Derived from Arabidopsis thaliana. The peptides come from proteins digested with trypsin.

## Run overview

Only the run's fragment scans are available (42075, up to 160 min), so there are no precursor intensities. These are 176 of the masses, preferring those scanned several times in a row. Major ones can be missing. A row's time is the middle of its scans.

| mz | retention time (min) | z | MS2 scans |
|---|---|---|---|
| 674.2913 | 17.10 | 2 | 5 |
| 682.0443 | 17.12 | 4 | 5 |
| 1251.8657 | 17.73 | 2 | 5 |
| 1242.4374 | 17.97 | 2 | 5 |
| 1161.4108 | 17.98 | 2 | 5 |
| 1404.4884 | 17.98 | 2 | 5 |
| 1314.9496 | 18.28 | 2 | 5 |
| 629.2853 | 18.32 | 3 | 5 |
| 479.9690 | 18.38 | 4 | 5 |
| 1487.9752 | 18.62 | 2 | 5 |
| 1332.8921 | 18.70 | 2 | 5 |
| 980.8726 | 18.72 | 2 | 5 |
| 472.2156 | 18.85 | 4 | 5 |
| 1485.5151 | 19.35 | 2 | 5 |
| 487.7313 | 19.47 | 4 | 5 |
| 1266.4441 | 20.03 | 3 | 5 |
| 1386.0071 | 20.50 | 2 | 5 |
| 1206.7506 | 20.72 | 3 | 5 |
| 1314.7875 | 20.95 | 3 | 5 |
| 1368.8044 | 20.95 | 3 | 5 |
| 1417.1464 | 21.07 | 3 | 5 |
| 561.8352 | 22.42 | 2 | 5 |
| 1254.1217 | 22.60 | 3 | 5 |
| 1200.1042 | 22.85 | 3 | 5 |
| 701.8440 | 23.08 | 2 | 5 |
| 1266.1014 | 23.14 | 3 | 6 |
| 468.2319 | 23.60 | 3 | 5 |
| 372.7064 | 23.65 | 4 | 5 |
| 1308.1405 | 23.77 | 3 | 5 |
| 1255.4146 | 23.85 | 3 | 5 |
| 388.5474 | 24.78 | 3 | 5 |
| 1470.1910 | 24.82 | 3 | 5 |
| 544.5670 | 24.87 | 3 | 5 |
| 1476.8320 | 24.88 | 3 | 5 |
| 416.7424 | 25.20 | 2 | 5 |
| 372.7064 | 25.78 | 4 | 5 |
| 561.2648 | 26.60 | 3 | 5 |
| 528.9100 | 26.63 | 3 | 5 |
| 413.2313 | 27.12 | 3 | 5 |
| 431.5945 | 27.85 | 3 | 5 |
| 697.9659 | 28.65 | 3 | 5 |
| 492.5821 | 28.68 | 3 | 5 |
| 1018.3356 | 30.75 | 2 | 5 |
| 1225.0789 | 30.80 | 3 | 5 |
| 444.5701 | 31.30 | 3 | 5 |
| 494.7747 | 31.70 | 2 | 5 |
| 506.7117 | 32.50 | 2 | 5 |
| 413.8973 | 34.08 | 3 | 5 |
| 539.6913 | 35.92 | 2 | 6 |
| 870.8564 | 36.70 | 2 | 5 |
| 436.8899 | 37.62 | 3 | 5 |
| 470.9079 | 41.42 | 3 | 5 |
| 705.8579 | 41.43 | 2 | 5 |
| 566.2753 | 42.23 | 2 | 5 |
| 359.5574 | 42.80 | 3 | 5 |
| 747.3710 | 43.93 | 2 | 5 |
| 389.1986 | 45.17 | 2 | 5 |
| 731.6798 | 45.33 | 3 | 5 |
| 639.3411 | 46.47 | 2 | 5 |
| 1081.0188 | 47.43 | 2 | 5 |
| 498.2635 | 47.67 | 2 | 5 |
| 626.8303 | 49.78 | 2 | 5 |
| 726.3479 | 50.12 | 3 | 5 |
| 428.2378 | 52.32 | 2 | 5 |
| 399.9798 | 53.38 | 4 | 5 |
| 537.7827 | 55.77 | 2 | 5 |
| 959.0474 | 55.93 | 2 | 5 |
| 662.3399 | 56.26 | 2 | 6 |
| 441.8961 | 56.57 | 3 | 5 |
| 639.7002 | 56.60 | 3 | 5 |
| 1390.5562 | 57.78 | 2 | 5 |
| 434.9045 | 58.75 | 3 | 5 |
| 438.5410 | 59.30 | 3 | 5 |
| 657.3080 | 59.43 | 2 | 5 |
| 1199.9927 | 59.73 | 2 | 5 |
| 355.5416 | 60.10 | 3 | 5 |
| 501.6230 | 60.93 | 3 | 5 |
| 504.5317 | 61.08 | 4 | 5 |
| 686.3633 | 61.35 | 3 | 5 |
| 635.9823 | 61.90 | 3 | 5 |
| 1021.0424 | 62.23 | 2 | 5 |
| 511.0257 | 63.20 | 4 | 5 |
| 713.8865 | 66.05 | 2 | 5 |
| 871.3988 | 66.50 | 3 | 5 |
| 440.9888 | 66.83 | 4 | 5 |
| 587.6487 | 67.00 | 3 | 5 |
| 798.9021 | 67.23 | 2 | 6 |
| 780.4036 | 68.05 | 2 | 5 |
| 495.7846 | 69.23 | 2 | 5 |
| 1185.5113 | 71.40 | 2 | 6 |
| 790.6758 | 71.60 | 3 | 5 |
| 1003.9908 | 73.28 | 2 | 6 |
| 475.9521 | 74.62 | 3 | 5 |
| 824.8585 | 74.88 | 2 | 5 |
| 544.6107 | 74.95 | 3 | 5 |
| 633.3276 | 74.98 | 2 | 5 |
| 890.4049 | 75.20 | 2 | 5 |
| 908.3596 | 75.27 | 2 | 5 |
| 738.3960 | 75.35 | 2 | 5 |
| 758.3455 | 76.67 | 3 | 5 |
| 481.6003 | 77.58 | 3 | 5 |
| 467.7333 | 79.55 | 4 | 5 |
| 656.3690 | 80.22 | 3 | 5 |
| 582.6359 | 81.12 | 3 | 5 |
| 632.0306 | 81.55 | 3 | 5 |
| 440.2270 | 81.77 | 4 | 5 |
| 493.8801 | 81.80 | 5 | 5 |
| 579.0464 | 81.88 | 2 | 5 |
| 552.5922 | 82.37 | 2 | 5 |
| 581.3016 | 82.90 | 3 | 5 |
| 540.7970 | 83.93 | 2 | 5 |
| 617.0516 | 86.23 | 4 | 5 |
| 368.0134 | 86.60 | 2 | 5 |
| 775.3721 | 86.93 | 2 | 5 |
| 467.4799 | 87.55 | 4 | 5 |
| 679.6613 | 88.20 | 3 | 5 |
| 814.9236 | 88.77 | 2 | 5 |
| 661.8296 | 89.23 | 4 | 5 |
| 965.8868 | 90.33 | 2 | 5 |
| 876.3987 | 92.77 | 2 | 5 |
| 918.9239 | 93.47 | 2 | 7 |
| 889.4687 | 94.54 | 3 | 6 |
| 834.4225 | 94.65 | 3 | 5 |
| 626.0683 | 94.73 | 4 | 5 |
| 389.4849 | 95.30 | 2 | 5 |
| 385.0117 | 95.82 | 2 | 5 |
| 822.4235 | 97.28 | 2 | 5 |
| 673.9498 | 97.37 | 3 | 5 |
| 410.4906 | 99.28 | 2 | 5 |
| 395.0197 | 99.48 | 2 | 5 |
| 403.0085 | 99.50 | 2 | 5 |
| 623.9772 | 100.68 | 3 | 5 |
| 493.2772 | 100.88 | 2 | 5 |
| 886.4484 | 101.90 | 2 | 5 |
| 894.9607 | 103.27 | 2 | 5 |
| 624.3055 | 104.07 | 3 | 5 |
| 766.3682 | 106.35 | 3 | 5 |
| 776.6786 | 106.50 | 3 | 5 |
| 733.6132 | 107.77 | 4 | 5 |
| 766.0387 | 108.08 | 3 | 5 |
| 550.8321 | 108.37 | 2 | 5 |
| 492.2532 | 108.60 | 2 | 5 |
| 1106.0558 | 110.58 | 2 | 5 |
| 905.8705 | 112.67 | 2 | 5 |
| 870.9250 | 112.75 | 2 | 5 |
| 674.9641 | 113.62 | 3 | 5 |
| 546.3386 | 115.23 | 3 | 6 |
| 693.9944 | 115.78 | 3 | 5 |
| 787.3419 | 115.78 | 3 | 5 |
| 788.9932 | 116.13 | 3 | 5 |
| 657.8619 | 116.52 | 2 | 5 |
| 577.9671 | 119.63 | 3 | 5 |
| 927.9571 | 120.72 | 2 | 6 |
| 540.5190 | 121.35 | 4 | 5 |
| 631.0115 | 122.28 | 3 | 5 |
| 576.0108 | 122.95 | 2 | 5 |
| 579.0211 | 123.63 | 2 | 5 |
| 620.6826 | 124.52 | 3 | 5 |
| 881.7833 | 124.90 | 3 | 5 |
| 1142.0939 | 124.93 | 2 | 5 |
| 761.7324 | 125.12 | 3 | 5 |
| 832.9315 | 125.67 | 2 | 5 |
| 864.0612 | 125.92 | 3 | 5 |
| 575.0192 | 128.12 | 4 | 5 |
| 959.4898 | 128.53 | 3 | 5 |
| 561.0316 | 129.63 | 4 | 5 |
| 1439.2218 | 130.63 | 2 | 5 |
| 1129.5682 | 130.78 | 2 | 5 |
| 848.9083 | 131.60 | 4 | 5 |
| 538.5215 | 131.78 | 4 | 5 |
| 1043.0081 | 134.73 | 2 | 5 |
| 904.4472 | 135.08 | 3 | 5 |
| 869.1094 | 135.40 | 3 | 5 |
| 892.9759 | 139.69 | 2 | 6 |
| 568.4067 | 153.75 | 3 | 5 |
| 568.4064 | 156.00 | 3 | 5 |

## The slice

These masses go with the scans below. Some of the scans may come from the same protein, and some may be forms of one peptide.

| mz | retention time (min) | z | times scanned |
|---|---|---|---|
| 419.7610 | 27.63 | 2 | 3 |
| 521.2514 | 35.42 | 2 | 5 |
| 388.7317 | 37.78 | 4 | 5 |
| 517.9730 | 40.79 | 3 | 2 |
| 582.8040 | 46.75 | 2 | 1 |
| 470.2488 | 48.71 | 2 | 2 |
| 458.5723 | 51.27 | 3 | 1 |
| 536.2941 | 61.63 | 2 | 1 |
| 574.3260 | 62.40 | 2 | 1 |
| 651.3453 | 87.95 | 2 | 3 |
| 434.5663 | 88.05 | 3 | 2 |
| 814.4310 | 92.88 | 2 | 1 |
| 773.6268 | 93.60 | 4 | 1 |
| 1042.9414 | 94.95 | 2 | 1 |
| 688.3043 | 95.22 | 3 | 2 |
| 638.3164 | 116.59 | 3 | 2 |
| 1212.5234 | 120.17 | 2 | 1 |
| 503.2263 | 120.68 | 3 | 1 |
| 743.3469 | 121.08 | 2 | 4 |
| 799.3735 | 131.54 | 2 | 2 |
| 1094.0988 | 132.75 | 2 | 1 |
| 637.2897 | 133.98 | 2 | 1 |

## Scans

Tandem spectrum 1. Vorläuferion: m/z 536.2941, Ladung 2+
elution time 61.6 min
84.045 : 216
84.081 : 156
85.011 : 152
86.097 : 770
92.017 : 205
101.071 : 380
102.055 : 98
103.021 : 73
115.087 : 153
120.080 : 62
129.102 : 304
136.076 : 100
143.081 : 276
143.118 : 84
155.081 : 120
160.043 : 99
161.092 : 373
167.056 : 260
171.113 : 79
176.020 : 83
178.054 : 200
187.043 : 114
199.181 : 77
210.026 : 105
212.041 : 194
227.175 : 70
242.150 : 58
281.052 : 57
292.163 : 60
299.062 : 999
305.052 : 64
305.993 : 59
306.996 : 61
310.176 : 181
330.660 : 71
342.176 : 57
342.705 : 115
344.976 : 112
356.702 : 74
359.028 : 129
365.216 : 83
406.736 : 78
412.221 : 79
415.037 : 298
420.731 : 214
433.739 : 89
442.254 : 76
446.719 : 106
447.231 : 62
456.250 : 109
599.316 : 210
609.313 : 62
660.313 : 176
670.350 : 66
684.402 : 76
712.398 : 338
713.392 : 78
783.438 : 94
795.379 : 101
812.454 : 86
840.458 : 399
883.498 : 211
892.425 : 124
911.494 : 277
Marked peaks: 161.092 y(2) +AA, 599.316 b(5), 712.398 b(6) +L, 356.702 b(6)++, 840.458 b(7) +Q, 420.731 b(7)++, 911.494 b(8) +A, 456.250 b(8)++, 143.081 y(2)-H2O, 342.176 y(4)-H2O, 412.221 b(7)-NH3++, 684.402 a(6), 883.498 a(8), 84.045 immonium E-H2O, 86.097 immonium L/I, 101.071 immonium Q, 102.055 immonium E
Best match: AERELLQAAA [probable, 90%]

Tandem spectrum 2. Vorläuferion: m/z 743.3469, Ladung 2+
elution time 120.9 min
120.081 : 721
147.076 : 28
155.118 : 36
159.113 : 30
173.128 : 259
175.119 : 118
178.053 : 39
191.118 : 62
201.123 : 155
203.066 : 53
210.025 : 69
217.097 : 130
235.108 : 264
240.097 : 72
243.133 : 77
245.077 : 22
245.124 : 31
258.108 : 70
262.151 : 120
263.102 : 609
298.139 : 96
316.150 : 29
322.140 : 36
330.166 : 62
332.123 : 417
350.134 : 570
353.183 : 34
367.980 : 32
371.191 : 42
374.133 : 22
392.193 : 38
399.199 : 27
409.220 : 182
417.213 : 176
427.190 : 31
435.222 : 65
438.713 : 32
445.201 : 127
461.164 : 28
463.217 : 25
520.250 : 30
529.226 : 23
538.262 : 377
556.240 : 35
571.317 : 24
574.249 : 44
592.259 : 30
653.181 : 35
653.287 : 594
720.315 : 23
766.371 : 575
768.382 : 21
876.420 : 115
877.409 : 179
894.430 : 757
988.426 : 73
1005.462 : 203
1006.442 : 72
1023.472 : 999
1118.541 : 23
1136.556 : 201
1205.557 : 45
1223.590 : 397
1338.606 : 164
Marked peaks: 175.119 y(1) +R, 262.151 y(2) +S, 409.220 y(3) +F, 538.262 y(4) +E, 653.287 y(5) +D, 766.371 y(6) +L, 894.430 y(7) +Q, 1023.472 y(8) +E, 1136.556 y(9) +L, 1223.590 y(10) +S, 1338.606 y(11) +D, 263.102 b(2) +FD, 350.134 b(3) +S, 463.217 b(4) +L, 592.259 b(5) +E, 720.315 b(6) +Q, 245.124 y(2)-NH3, 392.193 y(3)-NH3, 520.250 y(4)-H2O, 876.420 y(7)-H2O, 877.409 y(7)-NH3, 438.713 y(7)-H2O++, 1005.462 y(8)-H2O, 1006.442 y(8)-NH3, 1118.541 y(9)-H2O, 332.123 b(3)-H2O, 574.249 b(5)-H2O, 235.108 a(2), 322.140 a(3), 435.222 a(4), 173.128 internal-SL-CO, 201.123 internal-SL, 203.066 internal-DS, 240.097 internal-EQ-H2O, 243.133 internal-LE, 245.077 internal-DE, 258.108 internal-EQ, 298.139 internal-DSL-H2O, 316.150 internal-DSL, 330.166 internal-SLE, 353.183 internal-LEQ-H2O, 371.191 internal-LEQ, 120.081 immonium F
Best match: FDSLEQLDEFSR [secure, 99%]

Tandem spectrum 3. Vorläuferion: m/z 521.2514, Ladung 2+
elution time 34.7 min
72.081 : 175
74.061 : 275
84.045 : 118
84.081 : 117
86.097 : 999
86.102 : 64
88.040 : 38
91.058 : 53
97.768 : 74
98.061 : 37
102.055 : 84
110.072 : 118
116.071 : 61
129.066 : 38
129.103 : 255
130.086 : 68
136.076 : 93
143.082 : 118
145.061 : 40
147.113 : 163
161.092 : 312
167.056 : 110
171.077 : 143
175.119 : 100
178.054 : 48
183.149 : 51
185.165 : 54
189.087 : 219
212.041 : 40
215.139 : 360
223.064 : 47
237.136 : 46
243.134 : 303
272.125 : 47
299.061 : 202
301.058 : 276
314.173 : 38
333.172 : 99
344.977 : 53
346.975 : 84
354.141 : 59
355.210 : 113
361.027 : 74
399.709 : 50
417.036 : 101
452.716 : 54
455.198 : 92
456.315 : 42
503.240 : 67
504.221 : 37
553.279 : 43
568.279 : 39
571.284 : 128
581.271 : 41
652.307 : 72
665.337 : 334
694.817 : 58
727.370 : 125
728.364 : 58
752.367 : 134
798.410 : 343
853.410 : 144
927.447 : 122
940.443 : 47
Marked peaks: none made
Best match: none found

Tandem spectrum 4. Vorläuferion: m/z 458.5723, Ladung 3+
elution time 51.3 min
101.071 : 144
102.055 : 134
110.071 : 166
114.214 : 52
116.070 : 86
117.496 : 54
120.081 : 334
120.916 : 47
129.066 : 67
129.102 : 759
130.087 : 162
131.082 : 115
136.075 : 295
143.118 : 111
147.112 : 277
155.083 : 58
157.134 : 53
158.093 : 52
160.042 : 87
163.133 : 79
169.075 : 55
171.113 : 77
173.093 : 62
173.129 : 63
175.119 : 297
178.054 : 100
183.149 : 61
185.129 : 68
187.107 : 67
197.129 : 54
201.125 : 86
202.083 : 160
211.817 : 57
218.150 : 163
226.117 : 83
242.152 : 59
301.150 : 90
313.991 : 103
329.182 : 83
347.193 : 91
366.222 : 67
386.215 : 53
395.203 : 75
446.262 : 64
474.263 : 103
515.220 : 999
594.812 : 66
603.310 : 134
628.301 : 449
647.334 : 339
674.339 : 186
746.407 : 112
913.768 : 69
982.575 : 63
Marked peaks: 147.112 y(1) +K, 218.150 y(2) +A, 347.193 y(3) +E, 446.262 y(4) +V, 647.334 y(6) +SN, 746.407 y(7) +V, 515.220 b(4), 628.301 b(5) +I, 129.102 y(1)-H2O, 130.087 y(1)-NH3, 201.125 y(2)-NH3, 329.182 y(3)-H2O, 301.150 internal-VSN, 101.071 immonium Q, 102.055 immonium E
Best match: RQDDIVSNVEAK [secure, 99%]

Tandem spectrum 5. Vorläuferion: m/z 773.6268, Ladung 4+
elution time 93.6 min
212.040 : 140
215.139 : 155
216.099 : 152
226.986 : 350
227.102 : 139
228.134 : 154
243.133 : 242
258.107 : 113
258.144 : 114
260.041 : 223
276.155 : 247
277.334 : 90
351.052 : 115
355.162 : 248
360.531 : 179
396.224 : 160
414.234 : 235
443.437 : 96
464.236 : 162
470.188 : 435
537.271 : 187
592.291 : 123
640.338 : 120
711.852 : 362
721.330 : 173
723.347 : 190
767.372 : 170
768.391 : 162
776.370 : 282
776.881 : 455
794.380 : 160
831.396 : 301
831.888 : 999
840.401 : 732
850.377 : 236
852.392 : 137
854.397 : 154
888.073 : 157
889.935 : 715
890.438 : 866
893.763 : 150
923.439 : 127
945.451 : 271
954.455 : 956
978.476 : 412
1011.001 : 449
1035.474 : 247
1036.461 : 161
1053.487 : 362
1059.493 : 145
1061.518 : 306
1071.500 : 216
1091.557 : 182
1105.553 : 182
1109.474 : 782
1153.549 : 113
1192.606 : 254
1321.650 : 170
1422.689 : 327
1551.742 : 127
Marked peaks: 276.155 y(2) +EK, 464.236 y(4) +ST, 592.291 y(5) +Q, 721.330 y(6) +E, 850.377 y(7) +E, 978.476 y(8) +K, 1091.557 y(9) +L, 1192.606 y(10) +T, 1321.650 y(11) +E, 1422.689 y(12) +T, 711.852 y(12)++, 1551.742 y(13) +E, 776.370 y(13)++, 840.401 y(14)++ +Q, 889.935 y(15)++ +V, 954.455 y(16)++ +E, 1011.001 y(17)++ +L, 1061.518 y(18)++ +T, 414.234 b(4), 640.338 b(6) +PE, 768.391 b(7) +Q, 1071.500 b(10) +DST, 258.144 y(2)-H2O, 537.271 y(9)-H2O++, 767.372 y(13)-H2O++, 831.396 y(14)-H2O++, 831.888 y(14)-NH3++, 945.451 y(16)-H2O++, 1153.549 y(20)-H2O++, 396.224 b(4)-H2O, 1053.487 b(10)-H2O, 215.139 internal-TL, 216.099 internal-TN, 227.102 internal-PE, 228.134 internal-VQ, 243.133 internal-LE, 258.107 internal-EQ, 355.162 internal-PEQ, 470.188 internal-PEQD, 890.438 y(15)++ iso1
Best match: VVTNPEQDSTLEVQETETLKEEQSTEK [secure, 99%]

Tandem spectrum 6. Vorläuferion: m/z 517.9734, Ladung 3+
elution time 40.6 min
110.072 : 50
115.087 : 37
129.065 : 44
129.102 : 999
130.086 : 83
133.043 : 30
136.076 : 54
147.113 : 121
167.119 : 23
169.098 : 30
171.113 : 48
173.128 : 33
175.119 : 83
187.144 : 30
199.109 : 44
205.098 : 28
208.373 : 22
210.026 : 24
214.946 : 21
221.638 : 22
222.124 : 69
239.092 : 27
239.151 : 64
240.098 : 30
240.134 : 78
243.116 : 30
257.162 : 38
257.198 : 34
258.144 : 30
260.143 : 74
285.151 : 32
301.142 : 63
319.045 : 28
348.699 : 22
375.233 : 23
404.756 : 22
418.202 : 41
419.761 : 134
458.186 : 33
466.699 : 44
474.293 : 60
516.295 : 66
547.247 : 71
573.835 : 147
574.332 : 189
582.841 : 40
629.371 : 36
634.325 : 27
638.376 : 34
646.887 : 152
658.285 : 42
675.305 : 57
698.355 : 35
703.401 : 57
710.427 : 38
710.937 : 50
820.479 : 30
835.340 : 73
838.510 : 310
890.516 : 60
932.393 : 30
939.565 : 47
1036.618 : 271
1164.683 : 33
Marked peaks: 147.113 y(1) +K, 838.510 y(7), 419.761 y(7)++, 939.565 y(8) +T, 1036.618 y(9) +P, 1164.683 y(10) +Q, 582.841 y(10)++, 646.887 y(11)++ +K, 710.937 y(12)++ +K, 474.293 y(12)+++, 260.143 b(2) +MK, 516.295 b(4) +KQ, 703.401 b(12)++, 129.102 y(1)-H2O, 130.086 y(1)-NH3, 258.144 y(2)-H2O, 573.835 y(10)-H2O++, 574.332 y(10)-NH3++, 638.376 y(11)-NH3++, 243.116 b(2)-NH3, 348.699 b(6)-H2O++, 171.113 internal-PT-CO, 199.109 internal-PT, 257.162 internal-KQ, 257.198 internal-KK
Best match: MKKQPTPLRPVEK [secure, 99%]
Likely co-fragmented peptide: LKDYTPC(+57.02)QEQDR (3+), giving 175.119 y(1), 418.202 y(3), 547.247 y(4), 675.305 y(5), 835.340 y(6), 932.393 y(7)

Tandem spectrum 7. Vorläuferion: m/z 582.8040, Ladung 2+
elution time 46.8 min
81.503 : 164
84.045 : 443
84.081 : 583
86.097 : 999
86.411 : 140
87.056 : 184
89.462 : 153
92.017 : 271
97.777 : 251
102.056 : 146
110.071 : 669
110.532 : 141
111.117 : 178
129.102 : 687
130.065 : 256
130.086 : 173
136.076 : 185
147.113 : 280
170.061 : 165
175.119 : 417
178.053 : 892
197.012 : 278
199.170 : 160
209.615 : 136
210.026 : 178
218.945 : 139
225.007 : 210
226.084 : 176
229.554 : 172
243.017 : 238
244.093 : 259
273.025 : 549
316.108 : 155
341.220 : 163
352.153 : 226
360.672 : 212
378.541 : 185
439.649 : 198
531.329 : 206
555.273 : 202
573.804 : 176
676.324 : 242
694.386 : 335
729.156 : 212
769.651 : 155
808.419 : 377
Marked peaks: 175.119 y(1) +R, 531.329 y(4) +IKD, 694.386 y(5) +Y, 808.419 y(6) +N, 244.093 b(2) +EN, 226.084 b(2)-H2O, 102.056 a(1), 573.804 p-H2O++, 84.045 immonium E-H2O, 84.081 immonium K-NH3, 86.097 immonium L/I, 87.056 immonium N, 136.076 immonium Y
Best match: ENLNYIKDR [secure, 98%]

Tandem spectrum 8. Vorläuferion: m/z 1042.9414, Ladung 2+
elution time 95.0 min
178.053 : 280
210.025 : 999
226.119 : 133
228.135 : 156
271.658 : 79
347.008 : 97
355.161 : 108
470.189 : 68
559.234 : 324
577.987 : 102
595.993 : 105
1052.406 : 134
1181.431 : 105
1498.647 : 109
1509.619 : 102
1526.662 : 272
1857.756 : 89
Marked peaks: 559.234 y(5), 1052.406 y(11), 1181.431 y(12) +E, 1857.756 y(18), 228.135 b(2) +VQ, 1526.662 b(15), 1509.619 b(15)-NH3, 355.161 internal-PQE, 470.189 internal-PQED
Best match: VQFNTSNIEGGGDGQPQEDA with a sodium ion in place of a proton (+21.982 Da) (unlocalised) [uncertain, 40%]

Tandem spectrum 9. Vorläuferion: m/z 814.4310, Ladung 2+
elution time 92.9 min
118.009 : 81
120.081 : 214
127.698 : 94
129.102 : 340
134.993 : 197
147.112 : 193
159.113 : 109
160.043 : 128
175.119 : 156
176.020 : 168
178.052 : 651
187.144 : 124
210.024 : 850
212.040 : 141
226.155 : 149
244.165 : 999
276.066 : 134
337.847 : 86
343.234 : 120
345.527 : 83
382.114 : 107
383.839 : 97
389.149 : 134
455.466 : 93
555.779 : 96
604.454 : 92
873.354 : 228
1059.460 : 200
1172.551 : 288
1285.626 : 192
Marked peaks: 147.112 y(1) +K, 244.165 y(2) +P, 343.234 y(3) +V, 276.066 b(2) +DC(+57.02), 389.149 b(3) +I, 1059.460 b(9), 1172.551 b(10) +L, 1285.626 b(11) +I, 129.102 y(1)-H2O, 226.155 y(2)-H2O, 873.354 b(7)-H2O
Best match: DC(+57.02)IYHTTPALIVPK [secure, 99%]

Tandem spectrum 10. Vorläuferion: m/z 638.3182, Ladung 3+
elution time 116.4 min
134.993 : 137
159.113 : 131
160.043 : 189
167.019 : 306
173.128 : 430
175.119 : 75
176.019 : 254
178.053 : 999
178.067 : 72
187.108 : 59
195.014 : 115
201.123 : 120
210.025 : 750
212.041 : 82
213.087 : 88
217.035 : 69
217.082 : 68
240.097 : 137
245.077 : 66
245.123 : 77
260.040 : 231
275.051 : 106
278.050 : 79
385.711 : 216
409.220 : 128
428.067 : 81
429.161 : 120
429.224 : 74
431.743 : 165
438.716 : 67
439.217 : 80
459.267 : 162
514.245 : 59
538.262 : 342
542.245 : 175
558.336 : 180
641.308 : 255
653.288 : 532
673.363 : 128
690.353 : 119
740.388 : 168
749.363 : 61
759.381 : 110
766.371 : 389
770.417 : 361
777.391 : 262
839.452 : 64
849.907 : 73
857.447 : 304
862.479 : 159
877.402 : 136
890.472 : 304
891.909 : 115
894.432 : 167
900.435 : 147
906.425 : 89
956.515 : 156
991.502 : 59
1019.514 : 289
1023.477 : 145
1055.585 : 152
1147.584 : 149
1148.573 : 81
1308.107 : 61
Compared with scan 2, this peptide measures about 427.25 Da heavier. Shared peaks include scan 2's y(1), y(3), y(4), y(5), y(6), y(7) and y(8). Moved by the same mass: scan 2's b(2) to 690.353 (b(6) here), b(3) to 777.391 (b(7) here), b(4) to 890.472 (b(8) here), b(5) to 1019.514 (b(9) here), b(6) to 1147.584 (b(10) here).
Marked peaks: 175.119 y(1) +R, 409.220 y(3) +FS, 538.262 y(4) +E, 653.288 y(5) +D, 766.371 y(6) +L, 894.432 y(7) +Q, 1023.477 y(8) +E, 849.907 y(14)++, 900.435 y(15)++ +T, 690.353 b(6), 777.391 b(7) +S, 890.472 b(8) +L, 1019.514 b(9) +E, 1147.584 b(10) +Q, 245.123 y(2)-NH3, 877.402 y(7)-NH3, 438.716 y(7)-H2O++, 759.381 b(7)-H2O, 862.479 a(8)
Best match: ITGRFDSLEQLDEFSR [secure, 99%]

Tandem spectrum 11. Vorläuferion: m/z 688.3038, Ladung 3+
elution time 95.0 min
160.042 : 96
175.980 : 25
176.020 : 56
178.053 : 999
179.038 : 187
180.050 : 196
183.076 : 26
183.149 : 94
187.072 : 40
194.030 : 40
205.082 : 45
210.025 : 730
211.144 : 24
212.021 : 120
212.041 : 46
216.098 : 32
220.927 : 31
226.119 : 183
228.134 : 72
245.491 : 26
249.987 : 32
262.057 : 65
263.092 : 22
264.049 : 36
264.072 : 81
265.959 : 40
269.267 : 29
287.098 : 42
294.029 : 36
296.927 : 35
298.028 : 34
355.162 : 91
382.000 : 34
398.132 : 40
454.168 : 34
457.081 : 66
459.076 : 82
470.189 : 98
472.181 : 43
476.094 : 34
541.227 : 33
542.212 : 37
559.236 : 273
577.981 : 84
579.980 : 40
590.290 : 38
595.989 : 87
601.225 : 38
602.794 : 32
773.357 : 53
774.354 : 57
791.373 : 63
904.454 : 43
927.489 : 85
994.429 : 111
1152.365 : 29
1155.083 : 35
Marked peaks: 205.082 y(2) +DA, 559.236 y(5) +PQE, 228.134 b(2) +VQ, 590.290 b(5) +FNT, 791.373 b(7) +SN, 904.454 b(8) +I, 187.072 y(2)-H2O, 541.227 y(5)-H2O, 542.212 y(5)-NH3, 773.357 b(7)-H2O
Best match: VQFNTSNIEGGGDGQPQEDA [probable, 90%]

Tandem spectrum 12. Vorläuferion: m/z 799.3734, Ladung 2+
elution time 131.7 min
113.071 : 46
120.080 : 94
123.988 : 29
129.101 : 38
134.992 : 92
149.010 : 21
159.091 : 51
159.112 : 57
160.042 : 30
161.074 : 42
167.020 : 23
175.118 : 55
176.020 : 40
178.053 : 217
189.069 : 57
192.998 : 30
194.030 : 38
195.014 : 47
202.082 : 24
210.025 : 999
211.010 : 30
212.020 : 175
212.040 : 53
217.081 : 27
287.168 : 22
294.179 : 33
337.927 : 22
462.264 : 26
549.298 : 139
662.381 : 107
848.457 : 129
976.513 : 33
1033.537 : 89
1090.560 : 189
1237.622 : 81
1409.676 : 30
Marked peaks: 175.118 y(1) +R, 462.264 y(4) +SVT, 549.298 y(5) +S, 662.381 y(6) +L, 848.457 y(7) +W, 976.513 y(8) +Q, 1033.537 y(9) +G, 1090.560 y(10) +G, 1237.622 y(11) +F, 1409.676 y(13) +GD, 189.069 b(2) +GM, 161.074 a(2), 120.080 immonium F, 159.091 immonium W
Best match: GMGDFGGQWLSSVTR [secure, 99%]

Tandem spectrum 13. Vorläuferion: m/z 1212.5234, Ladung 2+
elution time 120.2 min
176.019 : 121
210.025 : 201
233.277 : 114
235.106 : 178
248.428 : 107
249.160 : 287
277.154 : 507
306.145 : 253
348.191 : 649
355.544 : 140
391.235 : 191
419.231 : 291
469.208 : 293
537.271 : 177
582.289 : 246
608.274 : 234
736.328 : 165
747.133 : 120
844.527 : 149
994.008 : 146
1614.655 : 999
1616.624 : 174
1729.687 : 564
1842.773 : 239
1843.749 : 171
Marked peaks: 608.274 y(5), 736.328 y(6) +Q, 1614.655 y(13), 1729.687 y(14) +D, 1842.773 y(15) +I, 277.154 b(2) +IY, 348.191 b(3) +A, 419.231 b(4) +A, 582.289 b(5) +Y, 249.160 a(2), 391.235 a(4), 235.106 internal-YA, 306.145 internal-YAA, 469.208 internal-YAAY
Best match: IYAAYIDPETC(+57.02)EFDQSQMDK [probable, 90%]

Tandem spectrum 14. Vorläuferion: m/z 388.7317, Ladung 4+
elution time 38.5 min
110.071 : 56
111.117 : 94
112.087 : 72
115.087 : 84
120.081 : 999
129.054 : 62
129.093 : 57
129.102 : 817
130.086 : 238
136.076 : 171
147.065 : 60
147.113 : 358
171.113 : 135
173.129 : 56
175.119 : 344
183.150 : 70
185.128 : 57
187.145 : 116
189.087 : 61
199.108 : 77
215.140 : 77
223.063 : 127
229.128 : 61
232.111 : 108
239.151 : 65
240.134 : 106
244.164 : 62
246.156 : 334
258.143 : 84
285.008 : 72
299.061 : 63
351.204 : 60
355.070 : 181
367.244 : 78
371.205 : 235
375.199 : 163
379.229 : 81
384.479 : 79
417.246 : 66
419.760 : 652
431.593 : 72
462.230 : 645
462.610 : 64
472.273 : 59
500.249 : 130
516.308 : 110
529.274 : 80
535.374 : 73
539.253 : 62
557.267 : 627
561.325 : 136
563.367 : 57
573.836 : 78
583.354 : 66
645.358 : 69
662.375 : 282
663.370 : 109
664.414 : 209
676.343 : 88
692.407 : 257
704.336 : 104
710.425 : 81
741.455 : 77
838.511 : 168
The same neutral mass as scan 6, in a different charge state, but 2 min earlier. Shared peaks include scan 6's y(1), y(7) and y(7)++.
Marked peaks: 147.113 y(1) +K, 472.273 y(4) +PVE, 741.455 y(6) +LR, 838.511 y(7) +P, 419.760 y(7)++, 431.593 y(11)+++, 130.086 b(3)+++ +MKK, 129.102 y(1)-H2O, 258.143 y(2)-H2O, 573.836 y(10)-H2O++, 371.205 b(3)-NH3, 384.479 p-NH3++++, 367.244 internal-PLR, 563.367 internal-PLRPV, 692.407 internal-PLRPVE, 112.087 immonium R-NH3
Best match: MKKQPTPLRPVEK [secure, 99%]

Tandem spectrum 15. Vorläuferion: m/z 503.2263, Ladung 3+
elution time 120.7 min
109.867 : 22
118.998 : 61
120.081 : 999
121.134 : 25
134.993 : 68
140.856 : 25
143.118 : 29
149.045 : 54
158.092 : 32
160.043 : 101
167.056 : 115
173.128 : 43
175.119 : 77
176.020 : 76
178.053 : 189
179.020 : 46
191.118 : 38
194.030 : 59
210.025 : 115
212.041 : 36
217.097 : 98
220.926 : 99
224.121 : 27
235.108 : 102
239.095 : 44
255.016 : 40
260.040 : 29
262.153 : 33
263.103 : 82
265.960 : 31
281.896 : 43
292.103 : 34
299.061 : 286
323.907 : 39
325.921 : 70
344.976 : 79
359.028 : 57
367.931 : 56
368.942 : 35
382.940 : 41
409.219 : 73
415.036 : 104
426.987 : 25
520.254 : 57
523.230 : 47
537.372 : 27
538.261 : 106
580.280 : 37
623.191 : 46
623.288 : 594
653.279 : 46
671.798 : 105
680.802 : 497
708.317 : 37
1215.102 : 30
Compared with scan 2, this peptide measures about 21.98 Da heavier. Shared peaks include scan 2's b(2), y(1), y(2), y(3) and y(4).
Marked peaks: 175.119 y(1) +R, 262.153 y(2) +S, 409.219 y(3) +F, 538.261 y(4) +E, 523.230 y(8)++, 623.288 y(10)++ +SL, 680.802 y(11)++ +D, 263.103 b(2) +FD, 158.092 y(1)-NH3, 520.254 y(4)-H2O, 671.798 y(11)-H2O++, 235.108 a(2), 120.081 immonium F
Best match: FDSLEQLDEFSR, carrying a sodium ion in place of a proton (+21.982 Da) at an undetermined site [probable, 90%]

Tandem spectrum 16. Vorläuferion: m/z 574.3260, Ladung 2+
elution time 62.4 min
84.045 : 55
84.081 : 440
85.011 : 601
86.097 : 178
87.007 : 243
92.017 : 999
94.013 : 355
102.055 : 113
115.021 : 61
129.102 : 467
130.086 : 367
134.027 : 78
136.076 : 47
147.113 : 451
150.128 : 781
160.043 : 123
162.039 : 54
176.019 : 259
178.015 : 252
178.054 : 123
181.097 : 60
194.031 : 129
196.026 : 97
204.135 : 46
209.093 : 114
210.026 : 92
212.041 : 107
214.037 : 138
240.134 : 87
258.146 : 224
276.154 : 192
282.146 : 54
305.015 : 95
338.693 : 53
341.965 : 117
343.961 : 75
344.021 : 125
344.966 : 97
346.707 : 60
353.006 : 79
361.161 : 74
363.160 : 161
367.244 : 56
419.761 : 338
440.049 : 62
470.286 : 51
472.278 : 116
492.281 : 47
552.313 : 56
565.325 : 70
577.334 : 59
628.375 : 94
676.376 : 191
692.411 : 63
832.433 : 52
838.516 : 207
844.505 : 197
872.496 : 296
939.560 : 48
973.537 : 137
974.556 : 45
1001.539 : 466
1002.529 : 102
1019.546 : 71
Against scan 14, this peptide measures about 404.26 Da lighter. Recurring here: scan 14's y(1), y(4), y(7) and y(7)++.
Marked peaks: 147.113 y(1) +K, 276.154 y(2) +E, 472.278 y(4) +PV, 628.375 y(5) +R, 838.516 y(7) +PL, 419.761 y(7)++, 939.560 y(8) +T, 470.286 y(8)++, 209.093 b(2) +(-17.03)-QP, 676.376 b(6), 338.693 b(6)++, 872.496 b(8) +PV, 1001.539 b(9) +E, 129.102 y(1)-H2O, 130.086 y(1)-NH3, 258.146 y(2)-H2O, 84.045 a(1), 181.097 a(2), 282.146 a(3), 844.505 a(8), 565.325 p-H2O++, 367.244 internal-PLR, 692.411 internal-PLRPVE, 84.081 immonium K-NH3, 86.097 immonium L/I, 102.055 immonium E
Best match: (-17.03)-QPTPLRPVEK [secure, 99%]

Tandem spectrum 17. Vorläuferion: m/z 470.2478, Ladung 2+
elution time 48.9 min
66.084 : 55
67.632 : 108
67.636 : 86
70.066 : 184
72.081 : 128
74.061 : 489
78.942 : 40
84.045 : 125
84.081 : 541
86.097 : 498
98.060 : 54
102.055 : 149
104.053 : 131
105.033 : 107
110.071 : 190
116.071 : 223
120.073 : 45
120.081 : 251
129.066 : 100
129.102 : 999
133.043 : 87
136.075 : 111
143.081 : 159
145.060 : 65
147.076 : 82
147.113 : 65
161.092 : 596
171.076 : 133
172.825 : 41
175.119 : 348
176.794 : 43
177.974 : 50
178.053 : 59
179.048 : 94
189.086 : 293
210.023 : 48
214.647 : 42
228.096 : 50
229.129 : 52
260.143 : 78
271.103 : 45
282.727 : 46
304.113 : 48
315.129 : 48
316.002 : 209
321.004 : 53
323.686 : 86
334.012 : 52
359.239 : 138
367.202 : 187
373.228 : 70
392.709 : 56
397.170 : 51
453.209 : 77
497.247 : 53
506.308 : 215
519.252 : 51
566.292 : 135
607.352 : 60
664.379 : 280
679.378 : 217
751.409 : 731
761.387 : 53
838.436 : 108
Marked peaks: 175.119 y(1) +R, 359.239 y(3) +LA, 506.308 y(4) +F, 607.352 y(5) +T, 664.379 y(6) +G, 751.409 y(7) +S, 838.436 y(8) +S, 189.086 b(2) +TS, 229.129 y(2)-NH3, 323.686 y(6)-H2O++, 367.202 y(7)-H2O++, 171.076 b(2)-H2O, 315.129 b(4)-H2O, 74.061 a(1), 161.092 a(2), 145.060 internal-SG, 86.097 immonium L/I, 120.081 immonium F
Best match: TSSGTFLAR [secure, 99%]

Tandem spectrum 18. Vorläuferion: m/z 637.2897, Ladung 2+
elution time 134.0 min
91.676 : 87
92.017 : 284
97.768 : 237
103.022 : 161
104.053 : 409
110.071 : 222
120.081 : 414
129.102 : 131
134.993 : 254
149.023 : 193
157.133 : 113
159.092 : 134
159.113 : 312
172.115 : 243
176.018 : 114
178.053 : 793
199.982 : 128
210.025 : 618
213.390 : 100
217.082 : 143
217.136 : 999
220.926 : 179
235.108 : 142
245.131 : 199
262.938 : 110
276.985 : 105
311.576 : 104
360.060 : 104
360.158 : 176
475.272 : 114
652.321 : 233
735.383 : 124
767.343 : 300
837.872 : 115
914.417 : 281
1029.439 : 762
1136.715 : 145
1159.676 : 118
Marked peaks: 652.321 y(5), 767.343 y(6) +D, 914.417 y(7) +F, 1029.439 y(8) +D, 245.131 b(2) +ML, 360.158 b(3) +D, 217.136 a(2), 104.053 immonium M, 120.081 immonium F
Best match: MLDFDFLC(+57.02)GR [probable, 90%]

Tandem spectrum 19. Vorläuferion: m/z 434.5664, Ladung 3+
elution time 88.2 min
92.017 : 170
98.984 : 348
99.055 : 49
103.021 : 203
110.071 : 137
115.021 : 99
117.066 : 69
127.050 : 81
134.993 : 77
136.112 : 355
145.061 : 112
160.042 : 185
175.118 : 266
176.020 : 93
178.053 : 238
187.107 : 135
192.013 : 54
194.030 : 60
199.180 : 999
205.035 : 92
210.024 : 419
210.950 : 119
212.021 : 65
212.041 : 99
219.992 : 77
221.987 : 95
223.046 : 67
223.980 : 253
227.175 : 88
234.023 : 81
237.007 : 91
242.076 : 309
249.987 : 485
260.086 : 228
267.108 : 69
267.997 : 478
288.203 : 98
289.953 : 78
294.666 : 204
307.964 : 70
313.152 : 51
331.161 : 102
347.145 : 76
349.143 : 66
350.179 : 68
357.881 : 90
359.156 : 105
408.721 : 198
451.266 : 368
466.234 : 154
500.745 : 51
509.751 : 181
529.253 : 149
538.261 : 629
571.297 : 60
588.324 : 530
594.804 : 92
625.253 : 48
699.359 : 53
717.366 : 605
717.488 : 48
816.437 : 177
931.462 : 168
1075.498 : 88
Marked peaks: 175.118 y(1) +R, 288.203 y(2) +I, 451.266 y(3) +Y, 588.324 y(4) +H, 294.666 y(4)++, 717.366 y(5) +E, 816.437 y(6) +V, 408.721 y(6)++, 931.462 y(7) +D, 466.234 y(7)++, 509.751 y(8)++ +S, 538.261 y(9)++ +G, 594.804 y(10)++ +I, 227.175 b(2) +LI, 571.297 y(4)-NH3, 699.359 y(5)-H2O, 350.179 y(5)-H2O++, 500.745 y(8)-H2O++, 529.253 y(9)-H2O++, 199.180 a(2), 117.066 internal-GS-CO, 127.050 internal-GS-H2O, 145.061 internal-GS, 242.076 internal-GSD-H2O, 260.086 internal-GSD, 267.108 internal-EH, 359.156 internal-GSDV, 110.071 immonium H
Best match: LIGSDVEHYIR [secure, 99%]

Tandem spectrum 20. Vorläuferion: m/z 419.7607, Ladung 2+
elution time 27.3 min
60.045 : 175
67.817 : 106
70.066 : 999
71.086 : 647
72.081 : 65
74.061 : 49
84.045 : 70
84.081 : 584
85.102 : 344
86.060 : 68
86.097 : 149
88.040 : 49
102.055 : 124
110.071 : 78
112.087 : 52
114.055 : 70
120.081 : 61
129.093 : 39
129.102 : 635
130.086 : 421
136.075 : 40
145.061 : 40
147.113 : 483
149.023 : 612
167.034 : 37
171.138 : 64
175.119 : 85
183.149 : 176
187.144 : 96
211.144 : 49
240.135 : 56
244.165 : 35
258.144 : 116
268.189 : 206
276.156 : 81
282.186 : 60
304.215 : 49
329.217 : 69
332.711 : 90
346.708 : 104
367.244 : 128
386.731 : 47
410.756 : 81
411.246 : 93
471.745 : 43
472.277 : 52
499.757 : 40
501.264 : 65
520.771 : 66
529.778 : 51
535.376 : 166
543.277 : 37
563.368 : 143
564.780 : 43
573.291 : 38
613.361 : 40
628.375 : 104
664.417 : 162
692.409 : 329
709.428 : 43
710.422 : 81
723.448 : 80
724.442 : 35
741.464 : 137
Against scan 14, the neutral mass is about 713.39 Da lighter. The peaks in common include that scan's y(1), y(4) and y(6).
Marked peaks: 147.113 y(1) +K, 276.156 y(2) +E, 472.277 y(4) +PV, 628.375 y(5) +R, 741.464 y(6) +L, 211.144 b(2) +PL, 367.244 b(3) +R, 563.368 b(5) +PV, 282.186 b(5)++, 692.409 b(6) +E, 346.708 b(6)++, 129.102 y(1)-H2O, 130.086 y(1)-NH3, 258.144 y(2)-H2O, 723.448 y(6)-H2O, 724.442 y(6)-NH3, 183.149 a(2), 664.417 a(6), 410.756 p-H2O++, 411.246 p-NH3++, 70.066 immonium P, 72.081 immonium V, 84.045 immonium E-H2O, 84.081 immonium K-NH3, 86.097 immonium L/I, 102.055 immonium E, 112.087 immonium R-NH3
Best match: PLRPVEK [probable, 95%]

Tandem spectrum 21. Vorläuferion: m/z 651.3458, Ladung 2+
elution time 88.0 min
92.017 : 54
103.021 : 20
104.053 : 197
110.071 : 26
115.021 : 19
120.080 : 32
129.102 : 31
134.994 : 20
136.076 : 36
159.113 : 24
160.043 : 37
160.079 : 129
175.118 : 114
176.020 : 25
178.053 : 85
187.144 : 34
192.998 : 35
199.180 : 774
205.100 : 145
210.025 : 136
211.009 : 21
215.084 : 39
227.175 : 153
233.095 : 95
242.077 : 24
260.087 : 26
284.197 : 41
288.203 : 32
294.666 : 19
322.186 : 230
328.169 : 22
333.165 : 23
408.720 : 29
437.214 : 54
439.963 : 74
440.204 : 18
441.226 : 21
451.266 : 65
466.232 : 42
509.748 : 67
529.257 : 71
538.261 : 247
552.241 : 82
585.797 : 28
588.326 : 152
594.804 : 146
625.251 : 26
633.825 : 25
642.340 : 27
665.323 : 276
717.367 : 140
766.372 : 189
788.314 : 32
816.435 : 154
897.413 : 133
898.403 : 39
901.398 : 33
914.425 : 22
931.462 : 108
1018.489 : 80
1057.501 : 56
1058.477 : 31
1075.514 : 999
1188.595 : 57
Same neutral mass as scan 19, at another charge and at about the same time. Shared peaks include scan 19's y(5), y(6), y(6)++, y(7), y(7)++, y(8)++, y(9)++ and y(10)++.
Marked peaks: 175.118 y(1) +R, 288.203 y(2) +I, 451.266 y(3) +Y, 588.326 y(4) +H, 717.367 y(5) +E, 816.435 y(6) +V, 408.720 y(6)++, 931.462 y(7) +D, 466.232 y(7)++, 1018.489 y(8) +S, 509.748 y(8)++, 1075.514 y(9) +G, 538.261 y(9)++, 1188.595 y(10) +I, 594.804 y(10)++, 227.175 b(2) +LI, 284.197 b(3) +G, 914.425 y(7)-NH3, 1057.501 y(9)-H2O, 1058.477 y(9)-NH3, 529.257 y(9)-H2O++, 585.797 y(10)-H2O++, 199.180 a(2), 642.340 p-H2O++, 242.077 internal-GSD-H2O, 260.087 internal-GSD, 110.071 immonium H, 136.076 immonium Y
Best match: LIGSDVEHYIR [secure, 99%]

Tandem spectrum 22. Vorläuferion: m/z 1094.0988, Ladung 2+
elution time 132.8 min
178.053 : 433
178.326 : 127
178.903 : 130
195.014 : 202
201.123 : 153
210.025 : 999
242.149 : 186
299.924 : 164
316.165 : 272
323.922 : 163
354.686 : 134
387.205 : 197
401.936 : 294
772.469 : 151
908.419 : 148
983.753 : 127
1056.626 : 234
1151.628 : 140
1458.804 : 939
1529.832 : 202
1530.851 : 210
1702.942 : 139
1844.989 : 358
Marked peaks: 772.469 y(8), 1056.626 y(11) +GIN, 1458.804 y(15), 1529.832 y(16) +A, 1844.989 y(19) +PAF, 242.149 b(3) +AAV, 316.165 internal-PAF
Best match: AAVTPAFAPAYAGINGLGVSLAR [probable, 90%]

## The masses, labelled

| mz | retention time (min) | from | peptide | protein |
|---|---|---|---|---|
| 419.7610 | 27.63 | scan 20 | PLRPVEK | ndhM |
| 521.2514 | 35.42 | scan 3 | no label | - |
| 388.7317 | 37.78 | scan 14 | MKKQPTPLRPVEK | ndhM |
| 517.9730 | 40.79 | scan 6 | MKKQPTPLRPVEK | ndhM |
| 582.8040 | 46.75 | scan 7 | ENLNYIKDR | At1g21900 |
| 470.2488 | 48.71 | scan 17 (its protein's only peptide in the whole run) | TSSGTFLAR | P4H10 (rests on one peptide) |
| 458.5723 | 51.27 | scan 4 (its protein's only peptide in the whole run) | RQDDIVSNVEAK | P4H7 (rests on one peptide) |
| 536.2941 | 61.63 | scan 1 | AERELLQAAA | At5g08530 |
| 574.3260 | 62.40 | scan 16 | (-17.03)-QPTPLRPVEK | ndhM |
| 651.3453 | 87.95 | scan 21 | LIGSDVEHYIR | ndhM |
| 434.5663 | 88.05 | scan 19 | LIGSDVEHYIR | ndhM |
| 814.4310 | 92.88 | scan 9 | DC(+57.02)IYHTTPALIVPK | CER1 |
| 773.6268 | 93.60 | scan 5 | VVTNPEQDSTLEVQETETLKEEQSTEK | ndhM |
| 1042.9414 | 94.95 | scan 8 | VQFNTSNIEGGGDGQPQEDA and a sodium ion in place of a proton (+21.982 Da), position not fixed by the fragments (only a guess) | ndhM, if the peptide is right |
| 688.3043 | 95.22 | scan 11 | VQFNTSNIEGGGDGQPQEDA | ndhM |
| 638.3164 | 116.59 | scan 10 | ITGRFDSLEQLDEFSR | psbE |
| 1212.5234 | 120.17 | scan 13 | IYAAYIDPETC(+57.02)EFDQSQMDK | ndhM |
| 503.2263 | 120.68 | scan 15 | FDSLEQLDEFSR with a sodium ion in place of a proton (+21.982 Da); the site is not settled | psbE |
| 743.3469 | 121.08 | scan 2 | FDSLEQLDEFSR | psbE |
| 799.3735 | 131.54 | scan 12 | GMGDFGGQWLSSVTR | ndhM |
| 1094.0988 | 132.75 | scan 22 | AAVTPAFAPAYAGINGLGVSLAR | GER3 |
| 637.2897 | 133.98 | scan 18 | MLDFDFLC(+57.02)GR | ACLB-2 (or a close relative) |

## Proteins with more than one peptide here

- Scans 2, 10 and 15: 2 peptides of Cytochrome b559 subunit alpha (psbE, P56779). These scans cover residues 66-81 of its 83 residues.
- Scans 5, 6, 11, 12, 13, 14, 16, 19, 20 and 21: 8 peptides of NAD(P)H-quinone oxidoreductase subunit M, chloroplastic (ndhM, Q2V2S7). These scans cover residues 34-73, 81-95, 99-118, 162-172 and 198-217 of its 217 residues. Scan 8 may belong here too.